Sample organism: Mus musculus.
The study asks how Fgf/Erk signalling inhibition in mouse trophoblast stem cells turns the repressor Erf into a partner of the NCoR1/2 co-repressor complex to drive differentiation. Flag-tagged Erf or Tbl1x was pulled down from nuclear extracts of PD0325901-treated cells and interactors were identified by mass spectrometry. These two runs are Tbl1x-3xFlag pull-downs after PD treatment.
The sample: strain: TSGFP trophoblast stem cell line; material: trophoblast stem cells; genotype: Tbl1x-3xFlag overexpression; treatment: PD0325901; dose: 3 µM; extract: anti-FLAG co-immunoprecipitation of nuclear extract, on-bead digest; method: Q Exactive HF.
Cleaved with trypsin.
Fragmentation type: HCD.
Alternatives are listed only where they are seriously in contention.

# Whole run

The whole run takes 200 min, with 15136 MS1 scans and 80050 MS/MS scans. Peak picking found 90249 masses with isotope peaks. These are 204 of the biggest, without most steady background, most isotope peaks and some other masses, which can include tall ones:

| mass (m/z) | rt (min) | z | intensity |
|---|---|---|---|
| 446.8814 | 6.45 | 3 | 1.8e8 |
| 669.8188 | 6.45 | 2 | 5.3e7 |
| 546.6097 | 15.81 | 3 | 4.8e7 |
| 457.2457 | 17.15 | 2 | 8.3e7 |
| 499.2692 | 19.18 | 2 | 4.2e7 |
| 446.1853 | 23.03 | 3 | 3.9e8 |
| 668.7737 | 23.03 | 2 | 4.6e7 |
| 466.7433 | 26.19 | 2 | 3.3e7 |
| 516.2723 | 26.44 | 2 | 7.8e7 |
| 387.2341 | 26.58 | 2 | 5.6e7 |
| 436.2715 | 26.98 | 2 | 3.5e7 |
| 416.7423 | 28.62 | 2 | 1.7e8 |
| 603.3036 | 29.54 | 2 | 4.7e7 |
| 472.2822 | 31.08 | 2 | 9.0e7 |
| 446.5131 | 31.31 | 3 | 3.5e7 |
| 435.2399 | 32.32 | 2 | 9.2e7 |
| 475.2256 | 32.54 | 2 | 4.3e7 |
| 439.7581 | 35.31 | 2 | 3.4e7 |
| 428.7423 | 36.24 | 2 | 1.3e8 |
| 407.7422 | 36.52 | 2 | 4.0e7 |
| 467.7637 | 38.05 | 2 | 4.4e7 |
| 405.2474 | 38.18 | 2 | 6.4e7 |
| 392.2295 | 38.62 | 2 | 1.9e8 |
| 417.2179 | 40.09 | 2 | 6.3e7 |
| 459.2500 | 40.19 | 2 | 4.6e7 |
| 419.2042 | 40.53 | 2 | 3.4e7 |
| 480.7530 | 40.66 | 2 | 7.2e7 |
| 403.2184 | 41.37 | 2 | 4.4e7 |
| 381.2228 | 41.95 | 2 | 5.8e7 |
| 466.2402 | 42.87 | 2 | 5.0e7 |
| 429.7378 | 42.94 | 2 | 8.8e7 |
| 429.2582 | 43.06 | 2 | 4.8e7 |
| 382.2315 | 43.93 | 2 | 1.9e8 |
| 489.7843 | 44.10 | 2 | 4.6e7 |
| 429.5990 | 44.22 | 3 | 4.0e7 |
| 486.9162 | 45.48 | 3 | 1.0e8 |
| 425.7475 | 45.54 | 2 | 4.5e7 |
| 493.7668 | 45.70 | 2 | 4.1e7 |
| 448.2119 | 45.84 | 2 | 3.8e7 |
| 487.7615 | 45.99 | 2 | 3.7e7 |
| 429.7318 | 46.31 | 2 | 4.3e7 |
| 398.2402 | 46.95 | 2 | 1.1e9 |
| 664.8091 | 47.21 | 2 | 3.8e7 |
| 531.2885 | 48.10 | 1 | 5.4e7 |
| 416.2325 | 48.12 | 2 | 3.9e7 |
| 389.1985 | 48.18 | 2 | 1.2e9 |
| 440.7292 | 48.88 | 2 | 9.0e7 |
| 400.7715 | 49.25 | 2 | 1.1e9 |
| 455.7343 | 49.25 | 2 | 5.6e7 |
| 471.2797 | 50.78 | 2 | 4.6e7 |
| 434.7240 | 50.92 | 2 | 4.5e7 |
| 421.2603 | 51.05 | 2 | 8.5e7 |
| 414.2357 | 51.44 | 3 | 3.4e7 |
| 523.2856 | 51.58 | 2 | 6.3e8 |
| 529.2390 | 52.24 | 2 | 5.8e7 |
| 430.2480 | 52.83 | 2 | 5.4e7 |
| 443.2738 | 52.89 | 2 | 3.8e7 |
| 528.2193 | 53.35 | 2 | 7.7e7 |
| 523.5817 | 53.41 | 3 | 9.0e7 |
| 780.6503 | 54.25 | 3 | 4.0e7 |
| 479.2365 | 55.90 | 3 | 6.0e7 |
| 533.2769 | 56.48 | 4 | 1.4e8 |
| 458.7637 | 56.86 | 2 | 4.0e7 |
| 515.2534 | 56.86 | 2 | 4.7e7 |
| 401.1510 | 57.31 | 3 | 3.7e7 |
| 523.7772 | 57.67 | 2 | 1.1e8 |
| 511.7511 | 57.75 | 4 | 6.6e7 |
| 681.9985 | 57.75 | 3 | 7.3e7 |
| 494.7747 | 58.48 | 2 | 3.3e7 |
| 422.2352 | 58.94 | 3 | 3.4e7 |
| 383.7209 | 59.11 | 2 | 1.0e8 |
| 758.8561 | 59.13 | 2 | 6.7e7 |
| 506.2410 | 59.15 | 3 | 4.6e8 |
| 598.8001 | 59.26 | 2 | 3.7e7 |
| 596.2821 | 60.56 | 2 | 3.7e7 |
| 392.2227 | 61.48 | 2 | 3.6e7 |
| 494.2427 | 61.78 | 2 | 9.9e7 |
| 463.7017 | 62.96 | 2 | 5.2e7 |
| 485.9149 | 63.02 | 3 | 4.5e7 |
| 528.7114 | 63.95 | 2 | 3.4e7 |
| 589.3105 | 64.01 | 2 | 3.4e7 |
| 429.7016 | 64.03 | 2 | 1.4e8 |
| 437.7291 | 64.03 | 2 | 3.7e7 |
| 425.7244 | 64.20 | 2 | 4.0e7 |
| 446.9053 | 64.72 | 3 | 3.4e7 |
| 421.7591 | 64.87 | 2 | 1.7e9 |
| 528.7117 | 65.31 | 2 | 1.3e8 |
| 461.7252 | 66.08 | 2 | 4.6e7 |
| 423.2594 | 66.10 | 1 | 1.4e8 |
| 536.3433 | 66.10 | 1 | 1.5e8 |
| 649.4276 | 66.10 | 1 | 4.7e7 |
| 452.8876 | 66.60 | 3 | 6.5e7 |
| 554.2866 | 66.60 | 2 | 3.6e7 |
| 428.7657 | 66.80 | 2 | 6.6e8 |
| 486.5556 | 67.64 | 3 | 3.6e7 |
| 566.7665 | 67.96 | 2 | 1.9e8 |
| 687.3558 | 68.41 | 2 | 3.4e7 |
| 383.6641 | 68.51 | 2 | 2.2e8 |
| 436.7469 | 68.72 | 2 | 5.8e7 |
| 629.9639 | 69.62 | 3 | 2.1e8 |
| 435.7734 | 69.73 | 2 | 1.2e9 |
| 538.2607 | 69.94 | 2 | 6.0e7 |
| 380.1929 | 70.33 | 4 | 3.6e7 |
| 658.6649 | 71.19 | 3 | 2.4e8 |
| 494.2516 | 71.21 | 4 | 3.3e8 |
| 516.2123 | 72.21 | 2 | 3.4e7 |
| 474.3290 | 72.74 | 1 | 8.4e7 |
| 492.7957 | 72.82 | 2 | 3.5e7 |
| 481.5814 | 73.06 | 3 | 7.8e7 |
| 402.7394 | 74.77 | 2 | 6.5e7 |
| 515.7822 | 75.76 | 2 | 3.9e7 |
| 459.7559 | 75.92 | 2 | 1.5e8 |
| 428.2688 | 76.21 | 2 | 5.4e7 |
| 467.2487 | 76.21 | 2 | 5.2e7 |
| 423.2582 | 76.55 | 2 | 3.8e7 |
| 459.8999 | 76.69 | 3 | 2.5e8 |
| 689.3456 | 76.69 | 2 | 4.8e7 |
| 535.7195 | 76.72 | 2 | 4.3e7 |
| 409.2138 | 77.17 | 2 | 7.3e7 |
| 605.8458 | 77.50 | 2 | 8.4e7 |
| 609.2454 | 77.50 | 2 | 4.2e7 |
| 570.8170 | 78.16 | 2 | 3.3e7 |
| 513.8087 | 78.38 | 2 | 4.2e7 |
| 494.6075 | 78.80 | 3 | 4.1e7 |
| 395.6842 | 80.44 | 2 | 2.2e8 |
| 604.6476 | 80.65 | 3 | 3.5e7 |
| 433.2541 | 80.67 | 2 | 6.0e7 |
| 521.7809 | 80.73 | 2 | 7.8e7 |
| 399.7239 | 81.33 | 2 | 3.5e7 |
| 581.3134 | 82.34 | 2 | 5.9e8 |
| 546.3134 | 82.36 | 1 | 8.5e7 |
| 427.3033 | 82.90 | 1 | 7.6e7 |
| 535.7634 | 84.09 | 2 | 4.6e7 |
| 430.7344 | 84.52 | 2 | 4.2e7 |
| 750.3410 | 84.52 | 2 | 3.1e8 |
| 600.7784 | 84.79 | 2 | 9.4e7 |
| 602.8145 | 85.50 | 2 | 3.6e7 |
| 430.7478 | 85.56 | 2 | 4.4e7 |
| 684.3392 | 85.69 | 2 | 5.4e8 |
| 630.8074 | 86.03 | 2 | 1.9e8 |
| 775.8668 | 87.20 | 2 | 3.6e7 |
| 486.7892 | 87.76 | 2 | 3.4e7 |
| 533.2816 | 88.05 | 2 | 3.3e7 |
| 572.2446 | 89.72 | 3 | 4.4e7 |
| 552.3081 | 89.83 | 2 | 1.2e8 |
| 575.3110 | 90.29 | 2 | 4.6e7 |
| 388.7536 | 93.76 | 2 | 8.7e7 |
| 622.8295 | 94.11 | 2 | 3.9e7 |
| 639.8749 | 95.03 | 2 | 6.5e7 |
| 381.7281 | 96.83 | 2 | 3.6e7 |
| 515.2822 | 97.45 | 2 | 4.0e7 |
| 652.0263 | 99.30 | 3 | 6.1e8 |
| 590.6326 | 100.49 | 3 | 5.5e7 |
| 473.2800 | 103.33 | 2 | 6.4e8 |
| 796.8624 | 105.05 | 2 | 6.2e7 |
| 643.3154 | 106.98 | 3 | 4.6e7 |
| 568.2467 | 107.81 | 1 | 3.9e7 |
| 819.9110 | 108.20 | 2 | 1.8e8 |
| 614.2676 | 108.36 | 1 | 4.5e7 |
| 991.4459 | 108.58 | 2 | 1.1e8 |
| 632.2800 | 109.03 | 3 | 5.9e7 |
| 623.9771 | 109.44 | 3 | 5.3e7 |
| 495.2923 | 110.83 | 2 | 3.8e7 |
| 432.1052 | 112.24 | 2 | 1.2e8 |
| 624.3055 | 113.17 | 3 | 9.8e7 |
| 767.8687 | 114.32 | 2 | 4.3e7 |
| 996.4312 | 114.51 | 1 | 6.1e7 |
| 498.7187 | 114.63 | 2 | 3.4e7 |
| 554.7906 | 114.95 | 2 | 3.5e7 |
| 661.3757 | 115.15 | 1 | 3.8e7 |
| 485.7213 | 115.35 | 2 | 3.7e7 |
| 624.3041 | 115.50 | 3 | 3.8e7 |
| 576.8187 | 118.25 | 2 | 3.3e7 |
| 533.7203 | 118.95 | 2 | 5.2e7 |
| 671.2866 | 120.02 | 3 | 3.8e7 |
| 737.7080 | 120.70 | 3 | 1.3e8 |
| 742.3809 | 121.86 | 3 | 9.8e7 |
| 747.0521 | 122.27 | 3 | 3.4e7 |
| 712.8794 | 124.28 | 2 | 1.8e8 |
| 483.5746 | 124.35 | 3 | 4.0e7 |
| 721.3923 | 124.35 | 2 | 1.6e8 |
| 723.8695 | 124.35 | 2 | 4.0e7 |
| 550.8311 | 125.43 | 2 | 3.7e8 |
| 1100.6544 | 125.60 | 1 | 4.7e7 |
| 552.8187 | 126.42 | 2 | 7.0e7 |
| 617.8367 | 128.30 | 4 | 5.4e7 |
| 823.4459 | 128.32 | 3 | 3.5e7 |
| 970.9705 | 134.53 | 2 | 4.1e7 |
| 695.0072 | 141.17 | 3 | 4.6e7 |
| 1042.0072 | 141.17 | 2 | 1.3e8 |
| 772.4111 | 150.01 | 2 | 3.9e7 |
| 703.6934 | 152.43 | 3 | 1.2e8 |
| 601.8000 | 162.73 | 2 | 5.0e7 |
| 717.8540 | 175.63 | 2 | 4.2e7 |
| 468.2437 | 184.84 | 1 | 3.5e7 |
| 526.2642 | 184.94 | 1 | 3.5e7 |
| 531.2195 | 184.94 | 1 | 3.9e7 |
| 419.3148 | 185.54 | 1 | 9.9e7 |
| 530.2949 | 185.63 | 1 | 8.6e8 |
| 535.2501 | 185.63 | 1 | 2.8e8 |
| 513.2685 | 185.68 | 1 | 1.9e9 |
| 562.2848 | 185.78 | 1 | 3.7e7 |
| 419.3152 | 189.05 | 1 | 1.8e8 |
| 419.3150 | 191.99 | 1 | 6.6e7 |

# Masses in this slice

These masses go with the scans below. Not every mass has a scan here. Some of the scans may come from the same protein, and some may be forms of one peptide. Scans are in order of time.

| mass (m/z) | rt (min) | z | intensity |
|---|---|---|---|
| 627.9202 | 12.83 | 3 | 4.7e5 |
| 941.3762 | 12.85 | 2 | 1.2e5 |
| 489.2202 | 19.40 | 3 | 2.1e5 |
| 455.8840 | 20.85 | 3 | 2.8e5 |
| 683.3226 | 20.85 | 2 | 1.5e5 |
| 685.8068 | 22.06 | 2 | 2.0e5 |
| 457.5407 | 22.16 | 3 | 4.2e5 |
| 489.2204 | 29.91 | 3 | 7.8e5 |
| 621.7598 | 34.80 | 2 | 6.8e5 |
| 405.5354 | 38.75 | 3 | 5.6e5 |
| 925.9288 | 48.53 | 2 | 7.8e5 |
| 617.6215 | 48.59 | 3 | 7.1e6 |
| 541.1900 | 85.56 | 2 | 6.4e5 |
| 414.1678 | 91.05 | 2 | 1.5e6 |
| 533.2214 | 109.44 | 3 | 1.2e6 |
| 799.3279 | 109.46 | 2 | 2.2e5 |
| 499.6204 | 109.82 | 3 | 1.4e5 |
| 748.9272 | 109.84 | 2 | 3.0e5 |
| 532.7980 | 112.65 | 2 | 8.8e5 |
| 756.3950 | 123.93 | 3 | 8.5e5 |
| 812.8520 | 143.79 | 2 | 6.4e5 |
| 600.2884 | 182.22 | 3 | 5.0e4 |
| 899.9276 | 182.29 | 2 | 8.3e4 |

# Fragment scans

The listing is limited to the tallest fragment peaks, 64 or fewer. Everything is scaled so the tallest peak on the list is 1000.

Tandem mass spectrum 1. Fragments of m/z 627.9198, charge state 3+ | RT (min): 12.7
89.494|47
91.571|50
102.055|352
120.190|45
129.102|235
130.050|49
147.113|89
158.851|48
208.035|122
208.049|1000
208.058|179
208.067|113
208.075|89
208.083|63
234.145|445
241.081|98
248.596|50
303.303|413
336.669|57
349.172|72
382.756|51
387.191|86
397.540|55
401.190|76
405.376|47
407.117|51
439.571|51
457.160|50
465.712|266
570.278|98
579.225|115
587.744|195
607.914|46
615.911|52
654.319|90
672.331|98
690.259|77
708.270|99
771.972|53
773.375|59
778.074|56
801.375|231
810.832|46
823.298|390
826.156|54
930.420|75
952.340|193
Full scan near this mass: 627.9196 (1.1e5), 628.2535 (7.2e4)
Possible sequences:
#1 RKEEEEEEDEDDDSK - 99%
Source protein: Chromodomain-helicase-DNA-binding protein 4 (Chd4, Q6PDQ2)
Fragment annotation:
89.494|47 = none
91.571|50 = none
102.055|352 = imm. E
120.190|45 = none
129.102|235 = y1-18
130.050|49 = none
147.113|89 = y1
158.851|48 = none
208.035|122 = none
208.049|1000 = none
208.058|179 = none
208.067|113 = none
208.075|89 = none
208.083|63 = none
234.145|445 = y2
241.081|98 = none
248.596|50 = none
303.303|413 = none
336.669|57 = b5^2
349.172|72 = y3
382.756|51 = none
387.191|86 = none
397.540|55 = none
401.190|76 = b6^2
405.376|47 = none
407.117|51 = none
439.571|51 = none
457.160|50 = none
465.712|266 = b7^2
570.278|98 = none
579.225|115 = y5
587.744|195 = b9^2
607.914|46 = none
615.911|52 = none
654.319|90 = b5-18
672.331|98 = b5
690.259|77 = y6-18
708.270|99 = y6
771.972|53 = none
773.375|59 = a6
778.074|56 = none
801.375|231 = b6
810.832|46 = none
823.298|390 = y7
826.156|54 = none
930.420|75 = b7
952.340|193 = y8

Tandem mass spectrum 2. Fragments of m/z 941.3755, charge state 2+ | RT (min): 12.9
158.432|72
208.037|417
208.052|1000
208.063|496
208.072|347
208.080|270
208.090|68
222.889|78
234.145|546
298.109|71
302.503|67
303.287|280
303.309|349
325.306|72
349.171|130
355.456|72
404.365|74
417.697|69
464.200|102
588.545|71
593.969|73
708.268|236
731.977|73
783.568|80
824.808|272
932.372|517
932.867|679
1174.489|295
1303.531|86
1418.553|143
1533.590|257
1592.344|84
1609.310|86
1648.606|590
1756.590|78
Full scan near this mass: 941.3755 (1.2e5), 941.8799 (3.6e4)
The same neutral mass as scan 1, at another charge and at about the same time. The peaks in common include scan 1's y2, y3 and y6.
Possible sequences:
#1 RKEEEEEEDEDDDSK - 90%
Source protein: Chromodomain-helicase-DNA-binding protein 4 (Chd4, Q6PDQ2)
Fragment annotation:
158.432|72 = none
208.037|417 = none
208.052|1000 = none
208.063|496 = none
208.072|347 = none
208.080|270 = none
208.090|68 = none
222.889|78 = none
234.145|546 = y2
298.109|71 = none
302.503|67 = none
303.287|280 = none
303.309|349 = none
325.306|72 = none
349.171|130 = y3
355.456|72 = none
404.365|74 = none
417.697|69 = none
464.200|102 = y4
588.545|71 = none
593.969|73 = none
708.268|236 = y6
731.977|73 = none
783.568|80 = none
824.808|272 = b13^2
932.372|517 = precursor-18^2
932.867|679 = precursor-17^2
1174.489|295 = b9
1303.531|86 = b10
1418.553|143 = b11
1533.590|257 = b12
1592.344|84 = none
1609.310|86 = none
1648.606|590 = b13
1756.590|78 = none

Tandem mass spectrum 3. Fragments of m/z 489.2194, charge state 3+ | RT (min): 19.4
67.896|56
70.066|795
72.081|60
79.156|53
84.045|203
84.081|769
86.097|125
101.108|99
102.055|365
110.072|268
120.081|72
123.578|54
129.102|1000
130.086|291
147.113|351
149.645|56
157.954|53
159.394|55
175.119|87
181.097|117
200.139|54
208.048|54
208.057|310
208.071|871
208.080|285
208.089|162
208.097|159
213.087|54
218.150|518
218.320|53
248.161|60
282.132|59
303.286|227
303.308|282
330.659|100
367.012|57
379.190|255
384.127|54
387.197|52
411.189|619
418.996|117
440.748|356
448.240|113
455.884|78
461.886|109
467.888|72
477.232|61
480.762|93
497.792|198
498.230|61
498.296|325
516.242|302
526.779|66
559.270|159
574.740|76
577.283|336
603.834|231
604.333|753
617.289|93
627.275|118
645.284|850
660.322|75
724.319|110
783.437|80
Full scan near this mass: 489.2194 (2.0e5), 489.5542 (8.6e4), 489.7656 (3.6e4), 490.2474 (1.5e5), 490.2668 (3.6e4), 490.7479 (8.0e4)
Possible sequences:
#1 ERTEEPM(+15.99)ETEAK - 99%
Source protein: Chromodomain-helicase-DNA-binding protein 4 (Chd4, Q6PDQ2)
Fragment annotation:
67.896|56 = none
70.066|795 = imm. P
72.081|60 = none
79.156|53 = none
84.045|203 = imm. E-18
84.081|769 = imm. K-17
86.097|125 = none
101.108|99 = imm. K
102.055|365 = a1
110.072|268 = none
120.081|72 = none
123.578|54 = none
129.102|1000 = y1-18
130.086|291 = y1-17
147.113|351 = y1
149.645|56 = none
157.954|53 = none
159.394|55 = none
175.119|87 = none
181.097|117 = none
200.139|54 = y2-18
208.048|54 = none
208.057|310 = none
208.071|871 = none
208.080|285 = none
208.089|162 = none
208.097|159 = none
213.087|54 = none
218.150|518 = y2
218.320|53 = none
248.161|60 = none
282.132|59 = none
303.286|227 = none
303.308|282 = none
330.659|100 = none
367.012|57 = none
379.190|255 = y7-64^2
384.127|54 = none
387.197|52 = b3
411.189|619 = y7^2
418.996|117 = none
440.748|356 = none
448.240|113 = y4
455.884|78 = none
461.886|109 = none
467.888|72 = precursor-64^3
477.232|61 = none
480.762|93 = none
497.792|198 = none
498.230|61 = b4-18
498.296|325 = none
516.242|302 = b4
526.779|66 = none
559.270|159 = y5-18
574.740|76 = none
577.283|336 = y5
603.834|231 = none
604.333|753 = none
617.289|93 = a5
627.275|118 = b5-18
645.284|850 = b5
660.322|75 = y6-64
724.319|110 = y6
783.437|80 = none

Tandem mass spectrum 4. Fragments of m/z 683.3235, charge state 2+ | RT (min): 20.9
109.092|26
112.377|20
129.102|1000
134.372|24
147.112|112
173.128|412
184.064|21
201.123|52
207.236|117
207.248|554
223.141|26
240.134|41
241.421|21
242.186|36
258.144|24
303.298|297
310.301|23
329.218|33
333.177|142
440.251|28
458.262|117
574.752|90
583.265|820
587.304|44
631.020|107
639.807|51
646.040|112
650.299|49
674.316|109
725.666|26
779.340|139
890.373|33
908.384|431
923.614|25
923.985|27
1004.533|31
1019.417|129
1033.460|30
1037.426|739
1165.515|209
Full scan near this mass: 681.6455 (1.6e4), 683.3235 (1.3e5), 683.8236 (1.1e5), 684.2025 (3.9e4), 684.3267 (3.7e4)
Possible sequences:
#1 SLKEEESTEGEK - 99%
Source protein: Chromodomain-helicase-DNA-binding protein 4 (Chd4, Q6PDQ2)
Fragment annotation:
109.092|26 = none
112.377|20 = none
129.102|1000 = y1-18
134.372|24 = none
147.112|112 = y1
173.128|412 = a2
184.064|21 = none
201.123|52 = b2
207.236|117 = none
207.248|554 = none
223.141|26 = none
240.134|41 = none
241.421|21 = none
242.186|36 = internal-LK
258.144|24 = y2-18
303.298|297 = none
310.301|23 = none
329.218|33 = b3
333.177|142 = y3
440.251|28 = b4-18
458.262|117 = b4
574.752|90 = y10-17^2
583.265|820 = y10^2
587.304|44 = b5
631.020|107 = none
639.807|51 = y11^2
646.040|112 = none
650.299|49 = y6
674.316|109 = precursor-18^2
725.666|26 = none
779.340|139 = y7
890.373|33 = y8-18
908.384|431 = y8
923.614|25 = none
923.985|27 = none
1004.533|31 = none
1019.417|129 = y9-18
1033.460|30 = b9
1037.426|739 = y9
1165.515|209 = y10

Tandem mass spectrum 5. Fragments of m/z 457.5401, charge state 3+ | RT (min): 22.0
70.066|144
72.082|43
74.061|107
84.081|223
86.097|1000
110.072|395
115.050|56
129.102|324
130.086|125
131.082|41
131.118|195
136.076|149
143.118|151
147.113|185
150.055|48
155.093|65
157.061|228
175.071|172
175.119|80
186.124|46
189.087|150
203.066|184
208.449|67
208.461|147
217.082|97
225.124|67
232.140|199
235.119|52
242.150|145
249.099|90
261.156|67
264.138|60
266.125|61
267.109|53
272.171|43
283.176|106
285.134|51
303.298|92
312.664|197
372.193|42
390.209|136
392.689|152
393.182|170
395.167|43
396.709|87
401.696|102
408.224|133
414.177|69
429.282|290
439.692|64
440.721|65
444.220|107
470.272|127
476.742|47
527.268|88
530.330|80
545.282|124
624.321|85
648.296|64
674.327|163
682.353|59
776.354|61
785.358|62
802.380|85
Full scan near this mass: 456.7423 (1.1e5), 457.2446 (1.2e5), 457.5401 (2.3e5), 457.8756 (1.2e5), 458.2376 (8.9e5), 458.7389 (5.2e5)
Possible sequences:
#1 SDSEGSDYTPGKK - 90%
Source protein: Chromodomain-helicase-DNA-binding protein 4 (Chd4, Q6PDQ2)
Fragment annotation:
70.066|144 = imm. P
72.082|43 = none
74.061|107 = y1^2
84.081|223 = imm. K-17
86.097|1000 = none
110.072|395 = none
115.050|56 = none
129.102|324 = y1-18
130.086|125 = y1-17
131.082|41 = none
131.118|195 = none
136.076|149 = imm. Y
143.118|151 = none
147.113|185 = y1
150.055|48 = none
155.093|65 = none
157.061|228 = none
175.071|172 = a2
175.119|80 = none
186.124|46 = none
189.087|150 = none
203.066|184 = b2
208.449|67 = none
208.461|147 = none
217.082|97 = none
225.124|67 = none
232.140|199 = none
235.119|52 = none
242.150|145 = none
249.099|90 = none
261.156|67 = none
264.138|60 = none
266.125|61 = none
267.109|53 = none
272.171|43 = none
283.176|106 = none
285.134|51 = none
303.298|92 = none
312.664|197 = none
372.193|42 = none
390.209|136 = none
392.689|152 = none
393.182|170 = none
395.167|43 = none
396.709|87 = none
401.696|102 = none
408.224|133 = none
414.177|69 = none
429.282|290 = y4
439.692|64 = none
440.721|65 = none
444.220|107 = none
470.272|127 = none
476.742|47 = y9^2
527.268|88 = none
530.330|80 = y5
545.282|124 = none
624.321|85 = none
648.296|64 = none
674.327|163 = none
682.353|59 = none
776.354|61 = none
785.358|62 = none
802.380|85 = none

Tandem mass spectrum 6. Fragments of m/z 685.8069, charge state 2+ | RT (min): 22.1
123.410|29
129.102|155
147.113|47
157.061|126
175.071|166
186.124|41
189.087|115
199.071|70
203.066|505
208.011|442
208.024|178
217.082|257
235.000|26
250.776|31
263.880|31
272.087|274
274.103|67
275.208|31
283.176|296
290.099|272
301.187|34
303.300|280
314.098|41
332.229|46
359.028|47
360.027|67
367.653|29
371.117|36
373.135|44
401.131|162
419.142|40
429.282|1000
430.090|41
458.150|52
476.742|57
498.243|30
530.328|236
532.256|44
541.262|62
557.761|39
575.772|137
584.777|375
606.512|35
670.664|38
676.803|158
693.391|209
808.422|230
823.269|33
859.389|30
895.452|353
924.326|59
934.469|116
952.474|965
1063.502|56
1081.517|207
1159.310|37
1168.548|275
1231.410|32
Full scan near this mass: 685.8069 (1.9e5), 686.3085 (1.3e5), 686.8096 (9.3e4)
The same neutral mass as scan 5, in a different charge state and at about the same time. Shared peaks include scan 5's b2, y1, y4, y5 and y9^2.
Possible sequences:
#1 SDSEGSDYTPGKK - 99%
Source protein: Chromodomain-helicase-DNA-binding protein 4 (Chd4, Q6PDQ2)
Fragment annotation:
123.410|29 = none
129.102|155 = y1-18
147.113|47 = y1
157.061|126 = none
175.071|166 = a2
186.124|41 = internal-GK
189.087|115 = internal-SE-28
199.071|70 = internal-SE-18
203.066|505 = b2
208.011|442 = none
208.024|178 = none
217.082|257 = internal-SE
235.000|26 = none
250.776|31 = none
263.880|31 = none
272.087|274 = b3-18
274.103|67 = internal-SEG
275.208|31 = y2
283.176|296 = internal-PGK
290.099|272 = b3
301.187|34 = none
303.300|280 = none
314.098|41 = none
332.229|46 = y3
359.028|47 = none
360.027|67 = none
367.653|29 = none
371.117|36 = none
373.135|44 = none
401.131|162 = b4-18
419.142|40 = b4
429.282|1000 = y4
430.090|41 = none
458.150|52 = b5-18
476.742|57 = y9^2
498.243|30 = none
530.328|236 = y5
532.256|44 = y10-18^2
541.262|62 = y10^2
557.761|39 = none
575.772|137 = y11-18^2
584.777|375 = y11^2
606.512|35 = none
670.664|38 = none
676.803|158 = precursor-18^2
693.391|209 = y6
808.422|230 = y7
823.269|33 = b8-18
859.389|30 = none
895.452|353 = y8
924.326|59 = b9-18
934.469|116 = y9-18
952.474|965 = y9
1063.502|56 = y10-18
1081.517|207 = y10
1159.310|37 = none
1168.548|275 = y11
1231.410|32 = none

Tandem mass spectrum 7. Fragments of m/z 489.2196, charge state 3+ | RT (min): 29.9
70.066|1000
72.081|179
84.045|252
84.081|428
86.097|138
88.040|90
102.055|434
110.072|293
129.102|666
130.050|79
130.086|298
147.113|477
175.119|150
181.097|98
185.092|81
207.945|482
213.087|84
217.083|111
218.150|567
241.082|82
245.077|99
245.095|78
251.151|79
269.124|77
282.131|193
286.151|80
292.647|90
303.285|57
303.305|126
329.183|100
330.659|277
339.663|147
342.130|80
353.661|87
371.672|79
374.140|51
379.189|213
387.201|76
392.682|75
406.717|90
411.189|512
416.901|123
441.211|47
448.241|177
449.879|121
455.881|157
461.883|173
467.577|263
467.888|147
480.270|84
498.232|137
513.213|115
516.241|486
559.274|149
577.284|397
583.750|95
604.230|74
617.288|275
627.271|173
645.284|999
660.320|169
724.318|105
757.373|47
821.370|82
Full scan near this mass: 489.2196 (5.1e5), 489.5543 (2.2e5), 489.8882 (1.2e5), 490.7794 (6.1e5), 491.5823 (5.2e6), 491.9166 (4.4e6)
Same precursor as scan 3, but 10 min later. Shared peaks include scan 3's b4, b5, y1, y2, y4, y5, y6 and y7^2.
Possible sequences:
#1 ERTEEPM(+15.99)ETEAK - 99%
Source protein: Chromodomain-helicase-DNA-binding protein 4 (Chd4, Q6PDQ2)
Fragment annotation:
70.066|1000 = imm. P
72.081|179 = none
84.045|252 = imm. E-18
84.081|428 = imm. K-17
86.097|138 = none
88.040|90 = none
102.055|434 = a1
110.072|293 = none
129.102|666 = y1-18
130.050|79 = none
130.086|298 = y1-17
147.113|477 = y1
175.119|150 = none
181.097|98 = none
185.092|81 = none
207.945|482 = none
213.087|84 = none
217.083|111 = none
218.150|567 = y2
241.082|82 = none
245.077|99 = none
245.095|78 = internal-PM(+15.99)
251.151|79 = none
269.124|77 = b2-17
282.131|193 = none
286.151|80 = b2
292.647|90 = none
303.285|57 = none
303.305|126 = none
329.183|100 = y3-18
330.659|277 = none
339.663|147 = none
342.130|80 = none
353.661|87 = y6-18^2
371.672|79 = b6^2
374.140|51 = internal-EPM(+15.99)
379.189|213 = y7-64^2
387.201|76 = b3
392.682|75 = none
406.717|90 = none
411.189|512 = y7^2
416.901|123 = none
441.211|47 = none
448.241|177 = y4
449.879|121 = none
455.881|157 = none
461.883|173 = none
467.577|263 = none
467.888|147 = precursor-64^3
480.270|84 = none
498.232|137 = b4-18
513.213|115 = none
516.241|486 = b4
559.274|149 = y5-18
577.284|397 = y5
583.750|95 = none
604.230|74 = internal-PM(+15.99)ETE
617.288|275 = a5
627.271|173 = b5-18
645.284|999 = b5
660.320|169 = y6-64
724.318|105 = y6
757.373|47 = y7-64
821.370|82 = y7

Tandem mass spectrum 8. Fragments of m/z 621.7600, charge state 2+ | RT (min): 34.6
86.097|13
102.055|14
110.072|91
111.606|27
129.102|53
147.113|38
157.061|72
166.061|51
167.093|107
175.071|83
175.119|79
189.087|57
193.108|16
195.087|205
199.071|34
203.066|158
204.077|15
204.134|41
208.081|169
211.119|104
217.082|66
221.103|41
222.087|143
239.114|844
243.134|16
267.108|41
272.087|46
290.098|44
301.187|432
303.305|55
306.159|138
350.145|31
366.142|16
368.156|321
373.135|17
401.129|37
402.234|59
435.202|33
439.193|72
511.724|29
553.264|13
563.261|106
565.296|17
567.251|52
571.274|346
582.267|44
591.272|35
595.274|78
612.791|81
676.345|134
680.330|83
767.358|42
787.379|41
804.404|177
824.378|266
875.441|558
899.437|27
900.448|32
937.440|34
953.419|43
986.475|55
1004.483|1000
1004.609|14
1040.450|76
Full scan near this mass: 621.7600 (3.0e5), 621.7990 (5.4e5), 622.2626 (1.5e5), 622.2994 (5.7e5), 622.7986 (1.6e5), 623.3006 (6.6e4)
Relative to scan 5, the neutral mass is about 128.09 Da lighter. Recurring here: that scan's b2 and y1. Shifted by that mass: scan 5's y4 to 301.187 (y3 here), y5 to 402.234 (y4 here).
Possible sequences:
#1 SDSEGSDYTPGK - 99%
Source protein: Chromodomain-helicase-DNA-binding protein 4 (Chd4, Q6PDQ2)
Fragment annotation:
86.097|13 = none
102.055|14 = imm. E
110.072|91 = none
111.606|27 = none
129.102|53 = y1-18
147.113|38 = y1
157.061|72 = none
166.061|51 = none
167.093|107 = none
175.071|83 = a2
175.119|79 = none
189.087|57 = none
193.108|16 = none
195.087|205 = none
199.071|34 = none
203.066|158 = b2
204.077|15 = none
204.134|41 = y2
208.081|169 = none
211.119|104 = none
217.082|66 = none
221.103|41 = none
222.087|143 = none
239.114|844 = none
243.134|16 = none
267.108|41 = none
272.087|46 = b3-18
290.098|44 = b3
301.187|432 = y3
303.305|55 = none
306.159|138 = none
350.145|31 = none
366.142|16 = none
368.156|321 = none
373.135|17 = none
401.129|37 = b4-18
402.234|59 = y4
435.202|33 = none
439.193|72 = none
511.724|29 = y10-18^2
553.264|13 = none
563.261|106 = none
565.296|17 = y5
567.251|52 = none
571.274|346 = none
582.267|44 = none
591.272|35 = none
595.274|78 = none
612.791|81 = none
676.345|134 = none
680.330|83 = y6
767.358|42 = y7
787.379|41 = none
804.404|177 = none
824.378|266 = y8
875.441|558 = none
899.437|27 = none
900.448|32 = none
937.440|34 = none
953.419|43 = y9
986.475|55 = none
1004.483|1000 = none
1004.609|14 = none
1040.450|76 = y10
Likely also present: THEAQIQEMR (2+, m/z 621.80): y1 175.119, b2 239.114, y2 306.159, b3 368.156, y3 435.202, b4 439.193, y4 563.261, b5 567.251, y5 676.345, y6 804.404, y7 875.441, b8 937.440, y8 1004.483

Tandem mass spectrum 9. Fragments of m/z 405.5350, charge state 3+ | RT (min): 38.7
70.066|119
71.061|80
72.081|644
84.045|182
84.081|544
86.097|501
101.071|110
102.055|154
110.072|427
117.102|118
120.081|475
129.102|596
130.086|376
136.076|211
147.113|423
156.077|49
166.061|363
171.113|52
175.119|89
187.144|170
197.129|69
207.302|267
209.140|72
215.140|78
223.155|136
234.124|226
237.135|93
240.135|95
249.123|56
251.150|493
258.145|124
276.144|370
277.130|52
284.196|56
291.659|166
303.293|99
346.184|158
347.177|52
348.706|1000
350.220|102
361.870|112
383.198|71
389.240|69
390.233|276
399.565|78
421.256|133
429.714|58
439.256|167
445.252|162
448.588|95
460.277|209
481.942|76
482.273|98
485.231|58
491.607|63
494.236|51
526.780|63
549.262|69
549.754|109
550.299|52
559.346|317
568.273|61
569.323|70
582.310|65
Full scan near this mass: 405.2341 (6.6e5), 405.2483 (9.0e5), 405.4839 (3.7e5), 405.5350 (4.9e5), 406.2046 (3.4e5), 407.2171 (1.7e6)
Possible sequences:
#1 VQEFEHVNGR - 99%
Source protein: Chromodomain-helicase-DNA-binding protein 4 (Chd4, Q6PDQ2)
Fragment annotation:
70.066|119 = none
71.061|80 = none
72.081|644 = imm. V
84.045|182 = imm. E-18
84.081|544 = none
86.097|501 = none
101.071|110 = imm. Q
102.055|154 = imm. E
110.072|427 = imm. H
117.102|118 = none
120.081|475 = imm. F
129.102|596 = none
130.086|376 = none
136.076|211 = none
147.113|423 = none
156.077|49 = none
166.061|363 = none
171.113|52 = none
175.119|89 = y1
187.144|170 = none
197.129|69 = none
207.302|267 = none
209.140|72 = none
215.140|78 = none
223.155|136 = none
234.124|226 = none
237.135|93 = none
240.135|95 = none
249.123|56 = none
251.150|493 = none
258.145|124 = none
276.144|370 = none
277.130|52 = none
284.196|56 = none
291.659|166 = y5^2
303.293|99 = none
346.184|158 = y3
347.177|52 = y6-18^2
348.706|1000 = none
350.220|102 = none
361.870|112 = none
383.198|71 = none
389.240|69 = none
390.233|276 = none
399.565|78 = none
421.256|133 = none
429.714|58 = y7^2
439.256|167 = none
445.252|162 = y4
448.588|95 = none
460.277|209 = none
481.942|76 = none
482.273|98 = none
485.231|58 = y8-18^2
491.607|63 = none
494.236|51 = y8^2
526.780|63 = none
549.262|69 = y9-18^2
549.754|109 = y9-17^2
550.299|52 = none
559.346|317 = none
568.273|61 = none
569.323|70 = none
582.310|65 = y5
Likely also present: IHVALEK (2+, m/z 405.25): y1 147.113, b2 251.150, b3 350.220, y3 389.240, b4 421.256, y4 460.277, y5 559.346

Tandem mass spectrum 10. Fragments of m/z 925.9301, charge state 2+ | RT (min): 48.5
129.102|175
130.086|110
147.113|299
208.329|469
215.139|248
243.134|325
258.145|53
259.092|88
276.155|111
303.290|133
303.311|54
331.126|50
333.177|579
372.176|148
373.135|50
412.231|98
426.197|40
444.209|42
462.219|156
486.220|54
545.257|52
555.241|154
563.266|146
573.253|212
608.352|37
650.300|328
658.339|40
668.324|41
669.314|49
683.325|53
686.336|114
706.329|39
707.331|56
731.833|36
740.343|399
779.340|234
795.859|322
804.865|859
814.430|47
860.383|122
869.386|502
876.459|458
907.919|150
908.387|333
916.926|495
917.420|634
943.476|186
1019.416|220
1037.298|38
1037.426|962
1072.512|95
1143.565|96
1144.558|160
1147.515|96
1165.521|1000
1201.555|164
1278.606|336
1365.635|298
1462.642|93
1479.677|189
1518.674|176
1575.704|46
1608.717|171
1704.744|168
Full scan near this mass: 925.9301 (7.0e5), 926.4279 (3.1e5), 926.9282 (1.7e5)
Against scan 4, the neutral mass is about 485.21 Da heavier. Recurring here: scan 4's y1, y3, y6, y7, y8, y9 and y10. Shifted by that mass: scan 4's b2 to 686.336 (b6 here), b3 to 814.430 (b7 here), b4 to 943.476 (b8 here), b5 to 1072.512 (b9 here), b9 to 1518.674 (b13 here).
Possible sequences:
#1 IEENSLKEEESTEGEK - 99%
Source protein: Chromodomain-helicase-DNA-binding protein 4 (Chd4, Q6PDQ2)
Fragment annotation:
129.102|175 = y1-18
130.086|110 = y1-17
147.113|299 = y1
208.329|469 = none
215.139|248 = a2
243.134|325 = b2
258.145|53 = y2-18
259.092|88 = internal-EE
276.155|111 = y2
303.290|133 = none
303.311|54 = none
331.126|50 = internal-ENS
333.177|579 = y3
372.176|148 = b3
373.135|50 = internal-EEN
412.231|98 = none
426.197|40 = none
444.209|42 = y4-18
462.219|156 = y4
486.220|54 = b4
545.257|52 = y5-18
555.241|154 = b5-18
563.266|146 = y5
573.253|212 = b5
608.352|37 = none
650.300|328 = y6
658.339|40 = a6
668.324|41 = b6-18
669.314|49 = b6-17
683.325|53 = y12^2
686.336|114 = b6
706.329|39 = none
707.331|56 = none
731.833|36 = y13-17^2
740.343|399 = y13^2
779.340|234 = y7
795.859|322 = y14-18^2
804.865|859 = y14^2
814.430|47 = b7
860.383|122 = y15-18^2
869.386|502 = y15^2
876.459|458 = none
907.919|150 = none
908.387|333 = y8
916.926|495 = precursor-18^2
917.420|634 = precursor-17^2
943.476|186 = b8
1019.416|220 = y9-18
1037.298|38 = none
1037.426|962 = y9
1072.512|95 = b9
1143.565|96 = none
1144.558|160 = none
1147.515|96 = y10-18
1165.521|1000 = y10
1201.555|164 = b10
1278.606|336 = y11
1365.635|298 = y12
1462.642|93 = y13-17
1479.677|189 = y13
1518.674|176 = b13
1575.704|46 = b14
1608.717|171 = y14
1704.744|168 = b15

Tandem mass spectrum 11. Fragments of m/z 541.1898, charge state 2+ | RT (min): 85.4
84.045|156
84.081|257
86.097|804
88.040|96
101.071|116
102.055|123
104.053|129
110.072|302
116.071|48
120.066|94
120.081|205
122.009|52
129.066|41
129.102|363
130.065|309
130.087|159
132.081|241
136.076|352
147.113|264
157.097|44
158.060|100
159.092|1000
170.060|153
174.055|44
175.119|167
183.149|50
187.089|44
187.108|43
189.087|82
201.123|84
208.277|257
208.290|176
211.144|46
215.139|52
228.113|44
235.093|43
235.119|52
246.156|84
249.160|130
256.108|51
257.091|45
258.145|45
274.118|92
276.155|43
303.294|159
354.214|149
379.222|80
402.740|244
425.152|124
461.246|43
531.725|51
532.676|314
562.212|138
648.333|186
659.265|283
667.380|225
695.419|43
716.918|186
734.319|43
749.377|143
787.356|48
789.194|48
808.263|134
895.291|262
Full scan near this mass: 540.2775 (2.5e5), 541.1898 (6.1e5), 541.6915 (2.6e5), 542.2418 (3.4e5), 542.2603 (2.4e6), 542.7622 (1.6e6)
Possible sequences:
#1 WSC(+45.99)PHC(+45.99)EK - 99%
Source protein: Chromodomain-helicase-DNA-binding protein 4 (Chd4, Q6PDQ2) (or a close relative)
Fragment annotation:
84.045|156 = imm. E-18
84.081|257 = imm. K-17
86.097|804 = none
88.040|96 = none
101.071|116 = none
102.055|123 = imm. E
104.053|129 = none
110.072|302 = imm. H
116.071|48 = none
120.066|94 = none
120.081|205 = none
122.009|52 = none
129.066|41 = none
129.102|363 = y1-18
130.065|309 = none
130.087|159 = y1-17
132.081|241 = none
136.076|352 = none
147.113|264 = y1
157.097|44 = none
158.060|100 = none
159.092|1000 = imm. W
170.060|153 = none
174.055|44 = none
175.119|167 = none
183.149|50 = none
187.089|44 = none
187.108|43 = none
189.087|82 = none
201.123|84 = none
208.277|257 = none
208.290|176 = none
211.144|46 = none
215.139|52 = none
228.113|44 = none
235.093|43 = none
235.119|52 = none
246.156|84 = none
249.160|130 = none
256.108|51 = b2-18
257.091|45 = none
258.145|45 = y2-18
274.118|92 = b2
276.155|43 = y2
303.294|159 = none
354.214|149 = none
379.222|80 = none
402.740|244 = none
425.152|124 = y3
461.246|43 = none
531.725|51 = none
532.676|314 = precursor-17^2
562.212|138 = y4
648.333|186 = none
659.265|283 = y5
667.380|225 = none
695.419|43 = none
716.918|186 = none
734.319|43 = none
749.377|143 = none
787.356|48 = none
789.194|48 = none
808.263|134 = y6
895.291|262 = y7

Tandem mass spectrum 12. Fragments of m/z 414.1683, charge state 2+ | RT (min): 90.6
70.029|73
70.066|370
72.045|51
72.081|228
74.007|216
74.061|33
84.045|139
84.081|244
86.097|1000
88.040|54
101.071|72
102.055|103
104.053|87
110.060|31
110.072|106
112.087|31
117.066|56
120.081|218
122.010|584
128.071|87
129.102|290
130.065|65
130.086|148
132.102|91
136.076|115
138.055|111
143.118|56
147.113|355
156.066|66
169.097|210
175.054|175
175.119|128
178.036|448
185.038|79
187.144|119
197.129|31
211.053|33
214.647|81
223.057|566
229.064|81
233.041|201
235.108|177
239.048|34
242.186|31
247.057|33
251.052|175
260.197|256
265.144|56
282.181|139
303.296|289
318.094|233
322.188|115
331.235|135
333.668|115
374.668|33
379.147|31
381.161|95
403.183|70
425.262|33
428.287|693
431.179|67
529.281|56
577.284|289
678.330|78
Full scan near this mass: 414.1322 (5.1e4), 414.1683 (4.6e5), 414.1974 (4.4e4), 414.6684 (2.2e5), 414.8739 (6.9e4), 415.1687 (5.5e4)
Possible sequences:
#1 C(+45.99)TC(+45.99)PALK - 99%
Source protein: Chromodomain-helicase-DNA-binding protein 4 (Chd4, Q6PDQ2)
Fragment annotation:
70.029|73 = none
70.066|370 = imm. P
72.045|51 = none
72.081|228 = none
74.007|216 = none
74.061|33 = imm. T
84.045|139 = none
84.081|244 = imm. K-17
86.097|1000 = imm. L/I
88.040|54 = none
101.071|72 = none
102.055|103 = none
104.053|87 = none
110.060|31 = none
110.072|106 = none
112.087|31 = none
117.066|56 = none
120.081|218 = none
122.010|584 = a1
128.071|87 = none
129.102|290 = y1-18
130.065|65 = none
130.086|148 = y1-17
132.102|91 = none
136.076|115 = none
138.055|111 = none
143.118|56 = none
147.113|355 = y1
156.066|66 = none
169.097|210 = internal-PA
175.054|175 = none
175.119|128 = none
178.036|448 = none
185.038|79 = none
187.144|119 = none
197.129|31 = none
211.053|33 = none
214.647|81 = y4^2
223.057|566 = a2
229.064|81 = none
233.041|201 = b2-18
235.108|177 = none
239.048|34 = none
242.186|31 = y2-18
247.057|33 = internal-C(+45.99)P
251.052|175 = b2
260.197|256 = y2
265.144|56 = none
282.181|139 = internal-PAL
303.296|289 = none
318.094|233 = internal-C(+45.99)PA
322.188|115 = none
331.235|135 = y3
333.668|115 = none
374.668|33 = none
379.147|31 = none
381.161|95 = none
403.183|70 = none
425.262|33 = none
428.287|693 = y4
431.179|67 = internal-C(+45.99)PAL
529.281|56 = none
577.284|289 = y5
678.330|78 = y6

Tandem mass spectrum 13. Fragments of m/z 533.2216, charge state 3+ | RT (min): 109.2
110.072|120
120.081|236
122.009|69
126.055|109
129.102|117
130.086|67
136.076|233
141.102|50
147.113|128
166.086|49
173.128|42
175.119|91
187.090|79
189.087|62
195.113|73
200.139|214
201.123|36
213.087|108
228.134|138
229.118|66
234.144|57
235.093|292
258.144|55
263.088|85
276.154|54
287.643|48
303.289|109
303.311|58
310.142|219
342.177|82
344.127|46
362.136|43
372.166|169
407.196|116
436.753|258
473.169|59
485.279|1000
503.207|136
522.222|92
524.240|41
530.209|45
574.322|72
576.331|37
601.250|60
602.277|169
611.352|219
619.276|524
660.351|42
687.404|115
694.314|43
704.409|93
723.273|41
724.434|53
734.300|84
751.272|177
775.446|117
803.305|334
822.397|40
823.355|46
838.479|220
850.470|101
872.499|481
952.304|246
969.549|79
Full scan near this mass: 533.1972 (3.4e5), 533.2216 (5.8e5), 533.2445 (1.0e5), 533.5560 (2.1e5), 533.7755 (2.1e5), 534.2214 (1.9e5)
Possible sequences:
#1 AYHMVC(+45.99)LDPDMEK - 99%
Source protein: Chromodomain-helicase-DNA-binding protein 4 (Chd4, Q6PDQ2)
Fragment annotation:
110.072|120 = imm. H
120.081|236 = none
122.009|69 = none
126.055|109 = none
129.102|117 = y1-18
130.086|67 = y1-17
136.076|233 = imm. Y
141.102|50 = none
147.113|128 = y1
166.086|49 = none
173.128|42 = none
175.119|91 = none
187.090|79 = none
189.087|62 = none
195.113|73 = none
200.139|214 = none
201.123|36 = none
213.087|108 = none
228.134|138 = none
229.118|66 = none
234.144|57 = none
235.093|292 = none
258.144|55 = y2-18
263.088|85 = none
276.154|54 = y2
287.643|48 = none
303.289|109 = none
303.311|58 = none
310.142|219 = y5^2
342.177|82 = none
344.127|46 = internal-PDM
362.136|43 = none
372.166|169 = b3
407.196|116 = y3
436.753|258 = none
473.169|59 = internal-PDME
485.279|1000 = none
503.207|136 = b4
522.222|92 = y4
524.240|41 = none
530.209|45 = none
574.322|72 = none
576.331|37 = none
601.250|60 = none
602.277|169 = b5
611.352|219 = none
619.276|524 = y5
660.351|42 = none
687.404|115 = none
694.314|43 = none
704.409|93 = none
723.273|41 = a6
724.434|53 = none
734.300|84 = y6
751.272|177 = b6
775.446|117 = none
803.305|334 = none
822.397|40 = none
823.355|46 = none
838.479|220 = none
850.470|101 = none
872.499|481 = none
952.304|246 = none
969.549|79 = none

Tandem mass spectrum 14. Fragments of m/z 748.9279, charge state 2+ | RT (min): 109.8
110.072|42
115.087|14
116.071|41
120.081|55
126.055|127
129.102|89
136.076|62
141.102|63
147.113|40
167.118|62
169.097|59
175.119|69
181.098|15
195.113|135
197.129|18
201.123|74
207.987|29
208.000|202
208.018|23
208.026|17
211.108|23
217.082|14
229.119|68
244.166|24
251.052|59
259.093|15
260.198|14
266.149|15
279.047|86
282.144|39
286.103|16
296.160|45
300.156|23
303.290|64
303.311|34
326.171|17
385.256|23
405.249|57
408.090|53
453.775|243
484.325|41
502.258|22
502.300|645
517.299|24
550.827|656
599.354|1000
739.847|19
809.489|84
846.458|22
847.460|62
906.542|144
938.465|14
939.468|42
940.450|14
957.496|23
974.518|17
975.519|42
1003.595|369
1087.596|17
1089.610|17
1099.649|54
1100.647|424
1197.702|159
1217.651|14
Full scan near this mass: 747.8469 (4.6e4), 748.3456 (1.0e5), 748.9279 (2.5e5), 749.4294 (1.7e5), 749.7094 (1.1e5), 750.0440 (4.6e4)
Possible sequences:
#1 EVAPPPPPVEVPIR - 99%
Source protein: Chromodomain-helicase-DNA-binding protein 4 (Chd4, Q6PDQ2)
Fragment annotation:
110.072|42 = none
115.087|14 = none
116.071|41 = none
120.081|55 = none
126.055|127 = none
129.102|89 = none
136.076|62 = none
141.102|63 = internal-AP-28
147.113|40 = none
167.118|62 = internal-PP-28
169.097|59 = internal-AP
175.119|69 = y1
181.098|15 = none
195.113|135 = internal-PP
197.129|18 = internal-PV
201.123|74 = a2
207.987|29 = none
208.000|202 = none
208.018|23 = none
208.026|17 = none
211.108|23 = b2-18
217.082|14 = none
229.119|68 = b2
244.166|24 = none
251.052|59 = none
259.093|15 = none
260.198|14 = none
266.149|15 = internal-APP
279.047|86 = none
282.144|39 = b3-18
286.103|16 = none
296.160|45 = none
300.156|23 = b3
303.290|64 = none
303.311|34 = none
326.171|17 = internal-PVE
385.256|23 = y3
405.249|57 = y7^2
408.090|53 = none
453.775|243 = y8^2
484.325|41 = y4
502.258|22 = none
502.300|645 = y9^2
517.299|24 = none
550.827|656 = y10^2
599.354|1000 = y11^2
739.847|19 = none
809.489|84 = y7
846.458|22 = none
847.460|62 = none
906.542|144 = y8
938.465|14 = none
939.468|42 = none
940.450|14 = none
957.496|23 = none
974.518|17 = none
975.519|42 = none
1003.595|369 = y9
1087.596|17 = none
1089.610|17 = none
1099.649|54 = none
1100.647|424 = y10
1197.702|159 = y11
1217.651|14 = none

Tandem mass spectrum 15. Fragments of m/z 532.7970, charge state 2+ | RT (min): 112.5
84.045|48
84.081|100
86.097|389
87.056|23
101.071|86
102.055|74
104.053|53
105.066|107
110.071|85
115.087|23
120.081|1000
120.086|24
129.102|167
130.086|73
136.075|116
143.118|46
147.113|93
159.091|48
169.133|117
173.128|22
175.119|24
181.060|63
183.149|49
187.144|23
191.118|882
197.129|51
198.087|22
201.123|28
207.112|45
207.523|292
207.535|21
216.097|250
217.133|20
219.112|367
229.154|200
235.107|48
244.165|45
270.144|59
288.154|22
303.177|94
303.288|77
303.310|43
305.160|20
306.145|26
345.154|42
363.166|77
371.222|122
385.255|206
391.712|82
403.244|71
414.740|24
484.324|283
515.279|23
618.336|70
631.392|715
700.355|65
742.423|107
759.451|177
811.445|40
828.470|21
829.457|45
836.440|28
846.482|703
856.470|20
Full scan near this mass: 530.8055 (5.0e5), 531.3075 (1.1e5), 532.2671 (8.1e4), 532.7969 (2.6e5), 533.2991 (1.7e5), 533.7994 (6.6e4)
Possible sequences:
#1 AFSQFVRPL - 99%
Source protein: Chromodomain-helicase-DNA-binding protein 4 (Chd4, Q6PDQ2)
Fragment annotation:
84.045|48 = imm. Q-17
84.081|100 = none
86.097|389 = imm. L/I
87.056|23 = none
101.071|86 = imm. Q
102.055|74 = none
104.053|53 = none
105.066|107 = none
110.071|85 = none
115.087|23 = none
120.081|1000 = imm. F
120.086|24 = none
129.102|167 = none
130.086|73 = none
136.075|116 = none
143.118|46 = none
147.113|93 = none
159.091|48 = none
169.133|117 = none
173.128|22 = none
175.119|24 = none
181.060|63 = none
183.149|49 = none
187.144|23 = none
191.118|882 = a2
197.129|51 = none
198.087|22 = internal-SQ-18
201.123|28 = none
207.112|45 = internal-FS-28
207.523|292 = none
207.535|21 = none
216.097|250 = internal-SQ
217.133|20 = none
219.112|367 = b2
229.154|200 = y2
235.107|48 = internal-FS
244.165|45 = none
270.144|59 = none
288.154|22 = none
303.177|94 = none
303.288|77 = none
303.310|43 = none
305.160|20 = none
306.145|26 = b3
345.154|42 = internal-FSQ-18
363.166|77 = internal-FSQ
371.222|122 = none
385.255|206 = y3
391.712|82 = none
403.244|71 = internal-FVR
414.740|24 = y7-18^2
484.324|283 = y4
515.279|23 = none
618.336|70 = none
631.392|715 = y5
700.355|65 = none
742.423|107 = y6-17
759.451|177 = y6
811.445|40 = none
828.470|21 = y7-18
829.457|45 = y7-17
836.440|28 = b7
846.482|703 = y7
856.470|20 = none

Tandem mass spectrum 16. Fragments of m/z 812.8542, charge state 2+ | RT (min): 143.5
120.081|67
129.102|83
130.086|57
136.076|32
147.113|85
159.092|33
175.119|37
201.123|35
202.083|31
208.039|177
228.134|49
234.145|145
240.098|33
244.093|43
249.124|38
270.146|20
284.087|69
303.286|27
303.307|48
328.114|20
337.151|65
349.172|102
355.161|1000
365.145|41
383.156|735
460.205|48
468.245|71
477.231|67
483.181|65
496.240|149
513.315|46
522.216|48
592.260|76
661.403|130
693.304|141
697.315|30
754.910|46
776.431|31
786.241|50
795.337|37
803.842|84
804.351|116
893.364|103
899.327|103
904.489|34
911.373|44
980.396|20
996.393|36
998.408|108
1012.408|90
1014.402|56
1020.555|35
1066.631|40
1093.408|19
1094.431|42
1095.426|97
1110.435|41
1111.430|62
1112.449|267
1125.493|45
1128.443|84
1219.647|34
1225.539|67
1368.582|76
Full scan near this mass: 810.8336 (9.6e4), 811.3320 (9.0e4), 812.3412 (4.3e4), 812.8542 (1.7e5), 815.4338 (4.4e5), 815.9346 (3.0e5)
Possible sequences:
#1 QQGGEIILC(+45.99)DTC(+45.99)PR - 90%
Source protein: Chromodomain-helicase-DNA-binding protein 4 (Chd4, Q6PDQ2) (or a close relative)
Fragment annotation:
120.081|67 = none
129.102|83 = none
130.086|57 = none
136.076|32 = none
147.113|85 = none
159.092|33 = none
175.119|37 = y1
201.123|35 = none
202.083|31 = none
208.039|177 = none
228.134|49 = none
234.145|145 = none
240.098|33 = b2-17
244.093|43 = none
249.124|38 = none
270.146|20 = none
284.087|69 = none
303.286|27 = none
303.307|48 = none
328.114|20 = none
337.151|65 = none
349.172|102 = none
355.161|1000 = none
365.145|41 = none
383.156|735 = none
460.205|48 = none
468.245|71 = none
477.231|67 = none
483.181|65 = b5-17
496.240|149 = none
513.315|46 = none
522.216|48 = y4
592.260|76 = none
661.403|130 = none
693.304|141 = none
697.315|30 = none
754.910|46 = none
776.431|31 = none
786.241|50 = y6
795.337|37 = none
803.842|84 = precursor-18^2
804.351|116 = none
893.364|103 = none
899.327|103 = y7
904.489|34 = none
911.373|44 = none
980.396|20 = none
996.393|36 = none
998.408|108 = none
1012.408|90 = y8
1014.402|56 = none
1020.555|35 = none
1066.631|40 = none
1093.408|19 = none
1094.431|42 = none
1095.426|97 = none
1110.435|41 = none
1111.430|62 = none
1112.449|267 = none
1125.493|45 = y9
1128.443|84 = none
1219.647|34 = none
1225.539|67 = none
1368.582|76 = y12

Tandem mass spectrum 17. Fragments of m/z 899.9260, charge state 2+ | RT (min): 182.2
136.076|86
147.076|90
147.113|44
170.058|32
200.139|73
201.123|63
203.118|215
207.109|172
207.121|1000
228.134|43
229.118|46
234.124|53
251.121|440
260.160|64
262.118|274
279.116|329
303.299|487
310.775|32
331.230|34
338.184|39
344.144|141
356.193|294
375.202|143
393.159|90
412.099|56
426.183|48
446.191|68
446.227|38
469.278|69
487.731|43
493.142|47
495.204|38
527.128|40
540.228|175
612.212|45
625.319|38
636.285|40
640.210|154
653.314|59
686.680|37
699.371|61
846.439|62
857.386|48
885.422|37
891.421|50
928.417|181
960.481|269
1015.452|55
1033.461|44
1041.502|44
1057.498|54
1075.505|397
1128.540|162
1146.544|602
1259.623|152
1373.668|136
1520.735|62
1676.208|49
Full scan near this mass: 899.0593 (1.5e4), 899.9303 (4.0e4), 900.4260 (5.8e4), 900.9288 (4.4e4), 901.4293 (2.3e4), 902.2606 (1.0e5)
Possible sequences:
#1 FMFNIADGGFTELHSL - 99%
Source protein: Chromodomain-helicase-DNA-binding protein 4 (Chd4, Q6PDQ2)
Fragment annotation:
136.076|86 = none
147.076|90 = none
147.113|44 = none
170.058|32 = none
200.139|73 = internal-NI-28
201.123|63 = y2-18
203.118|215 = none
207.109|172 = none
207.121|1000 = none
228.134|43 = internal-NI
229.118|46 = none
234.124|53 = internal-FN-28
251.121|440 = a2
260.160|64 = none
262.118|274 = internal-FN
279.116|329 = b2
303.299|487 = none
310.775|32 = none
331.230|34 = none
338.184|39 = y3-18
344.144|141 = none
356.193|294 = y3
375.202|143 = internal-FNI
393.159|90 = internal-MFN
412.099|56 = none
426.183|48 = b3
446.191|68 = none
446.227|38 = none
469.278|69 = y4
487.731|43 = none
493.142|47 = none
495.204|38 = none
527.128|40 = none
540.228|175 = b4
612.212|45 = none
625.319|38 = a5
636.285|40 = b5-17
640.210|154 = none
653.314|59 = b5
686.680|37 = none
699.371|61 = y6
846.439|62 = y7
857.386|48 = none
885.422|37 = none
891.421|50 = precursor-17^2
928.417|181 = none
960.481|269 = y9
1015.452|55 = none
1033.461|44 = none
1041.502|44 = none
1057.498|54 = y10-18
1075.505|397 = y10
1128.540|162 = y11-18
1146.544|602 = y11
1259.623|152 = y12
1373.668|136 = y13
1520.735|62 = y14
1676.208|49 = none

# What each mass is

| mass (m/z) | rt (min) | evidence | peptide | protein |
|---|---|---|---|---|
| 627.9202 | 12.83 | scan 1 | RKEEEEEEDEDDDSK | Chd4 |
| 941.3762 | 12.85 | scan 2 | RKEEEEEEDEDDDSK | Chd4 |
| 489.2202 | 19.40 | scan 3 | ERTEEPM(+15.99)ETEAK | Chd4 |
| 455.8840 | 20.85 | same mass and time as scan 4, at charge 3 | SLKEEESTEGEK | Chd4 |
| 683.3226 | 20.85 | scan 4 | SLKEEESTEGEK | Chd4 |
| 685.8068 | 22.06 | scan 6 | SDSEGSDYTPGKK | Chd4 |
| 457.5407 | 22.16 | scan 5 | SDSEGSDYTPGKK | Chd4 |
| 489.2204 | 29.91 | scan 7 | ERTEEPM(+15.99)ETEAK | Chd4 |
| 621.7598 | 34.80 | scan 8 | SDSEGSDYTPGK | Chd4 |
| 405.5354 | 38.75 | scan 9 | VQEFEHVNGR | Chd4 |
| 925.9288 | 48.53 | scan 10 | IEENSLKEEESTEGEK | Chd4 |
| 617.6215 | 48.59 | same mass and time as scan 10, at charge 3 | IEENSLKEEESTEGEK | Chd4 |
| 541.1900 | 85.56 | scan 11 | WSC(+45.99)PHC(+45.99)EK | Chd4 (or a close relative) |
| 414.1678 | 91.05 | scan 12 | C(+45.99)TC(+45.99)PALK | Chd4 |
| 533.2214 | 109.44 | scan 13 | AYHMVC(+45.99)LDPDMEK | Chd4 |
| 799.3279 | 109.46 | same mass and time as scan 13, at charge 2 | AYHMVC(+45.99)LDPDMEK | Chd4 |
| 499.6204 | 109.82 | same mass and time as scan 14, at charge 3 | EVAPPPPPVEVPIR | Chd4 |
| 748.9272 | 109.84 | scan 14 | EVAPPPPPVEVPIR | Chd4 |
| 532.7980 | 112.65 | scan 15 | AFSQFVRPL | Chd4 |
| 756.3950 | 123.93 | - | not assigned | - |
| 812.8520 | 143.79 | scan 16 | QQGGEIILC(+45.99)DTC(+45.99)PR | Chd4 (or a close relative) |
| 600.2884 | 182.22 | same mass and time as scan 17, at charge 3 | FMFNIADGGFTELHSL | Chd4 |
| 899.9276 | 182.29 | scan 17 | FMFNIADGGFTELHSL | Chd4 |

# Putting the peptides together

- Scans 1, 2, 3, 4, 5, 6, 7, 8, 9, 10, 11, 12, 13, 14, 15, 16 and 17: 14 peptides of Chromodomain-helicase-DNA-binding protein 4 (Chd4, Q6PDQ2). These scans cover residues 96-108, 125-139, 173-181, 238-251, 370-396, 402-409, 486-492, 1499-1508, 1559-1574, 1628-1639 and 1699-1714 of its 1915 residues. 2 of the peptides could also come from a close relative.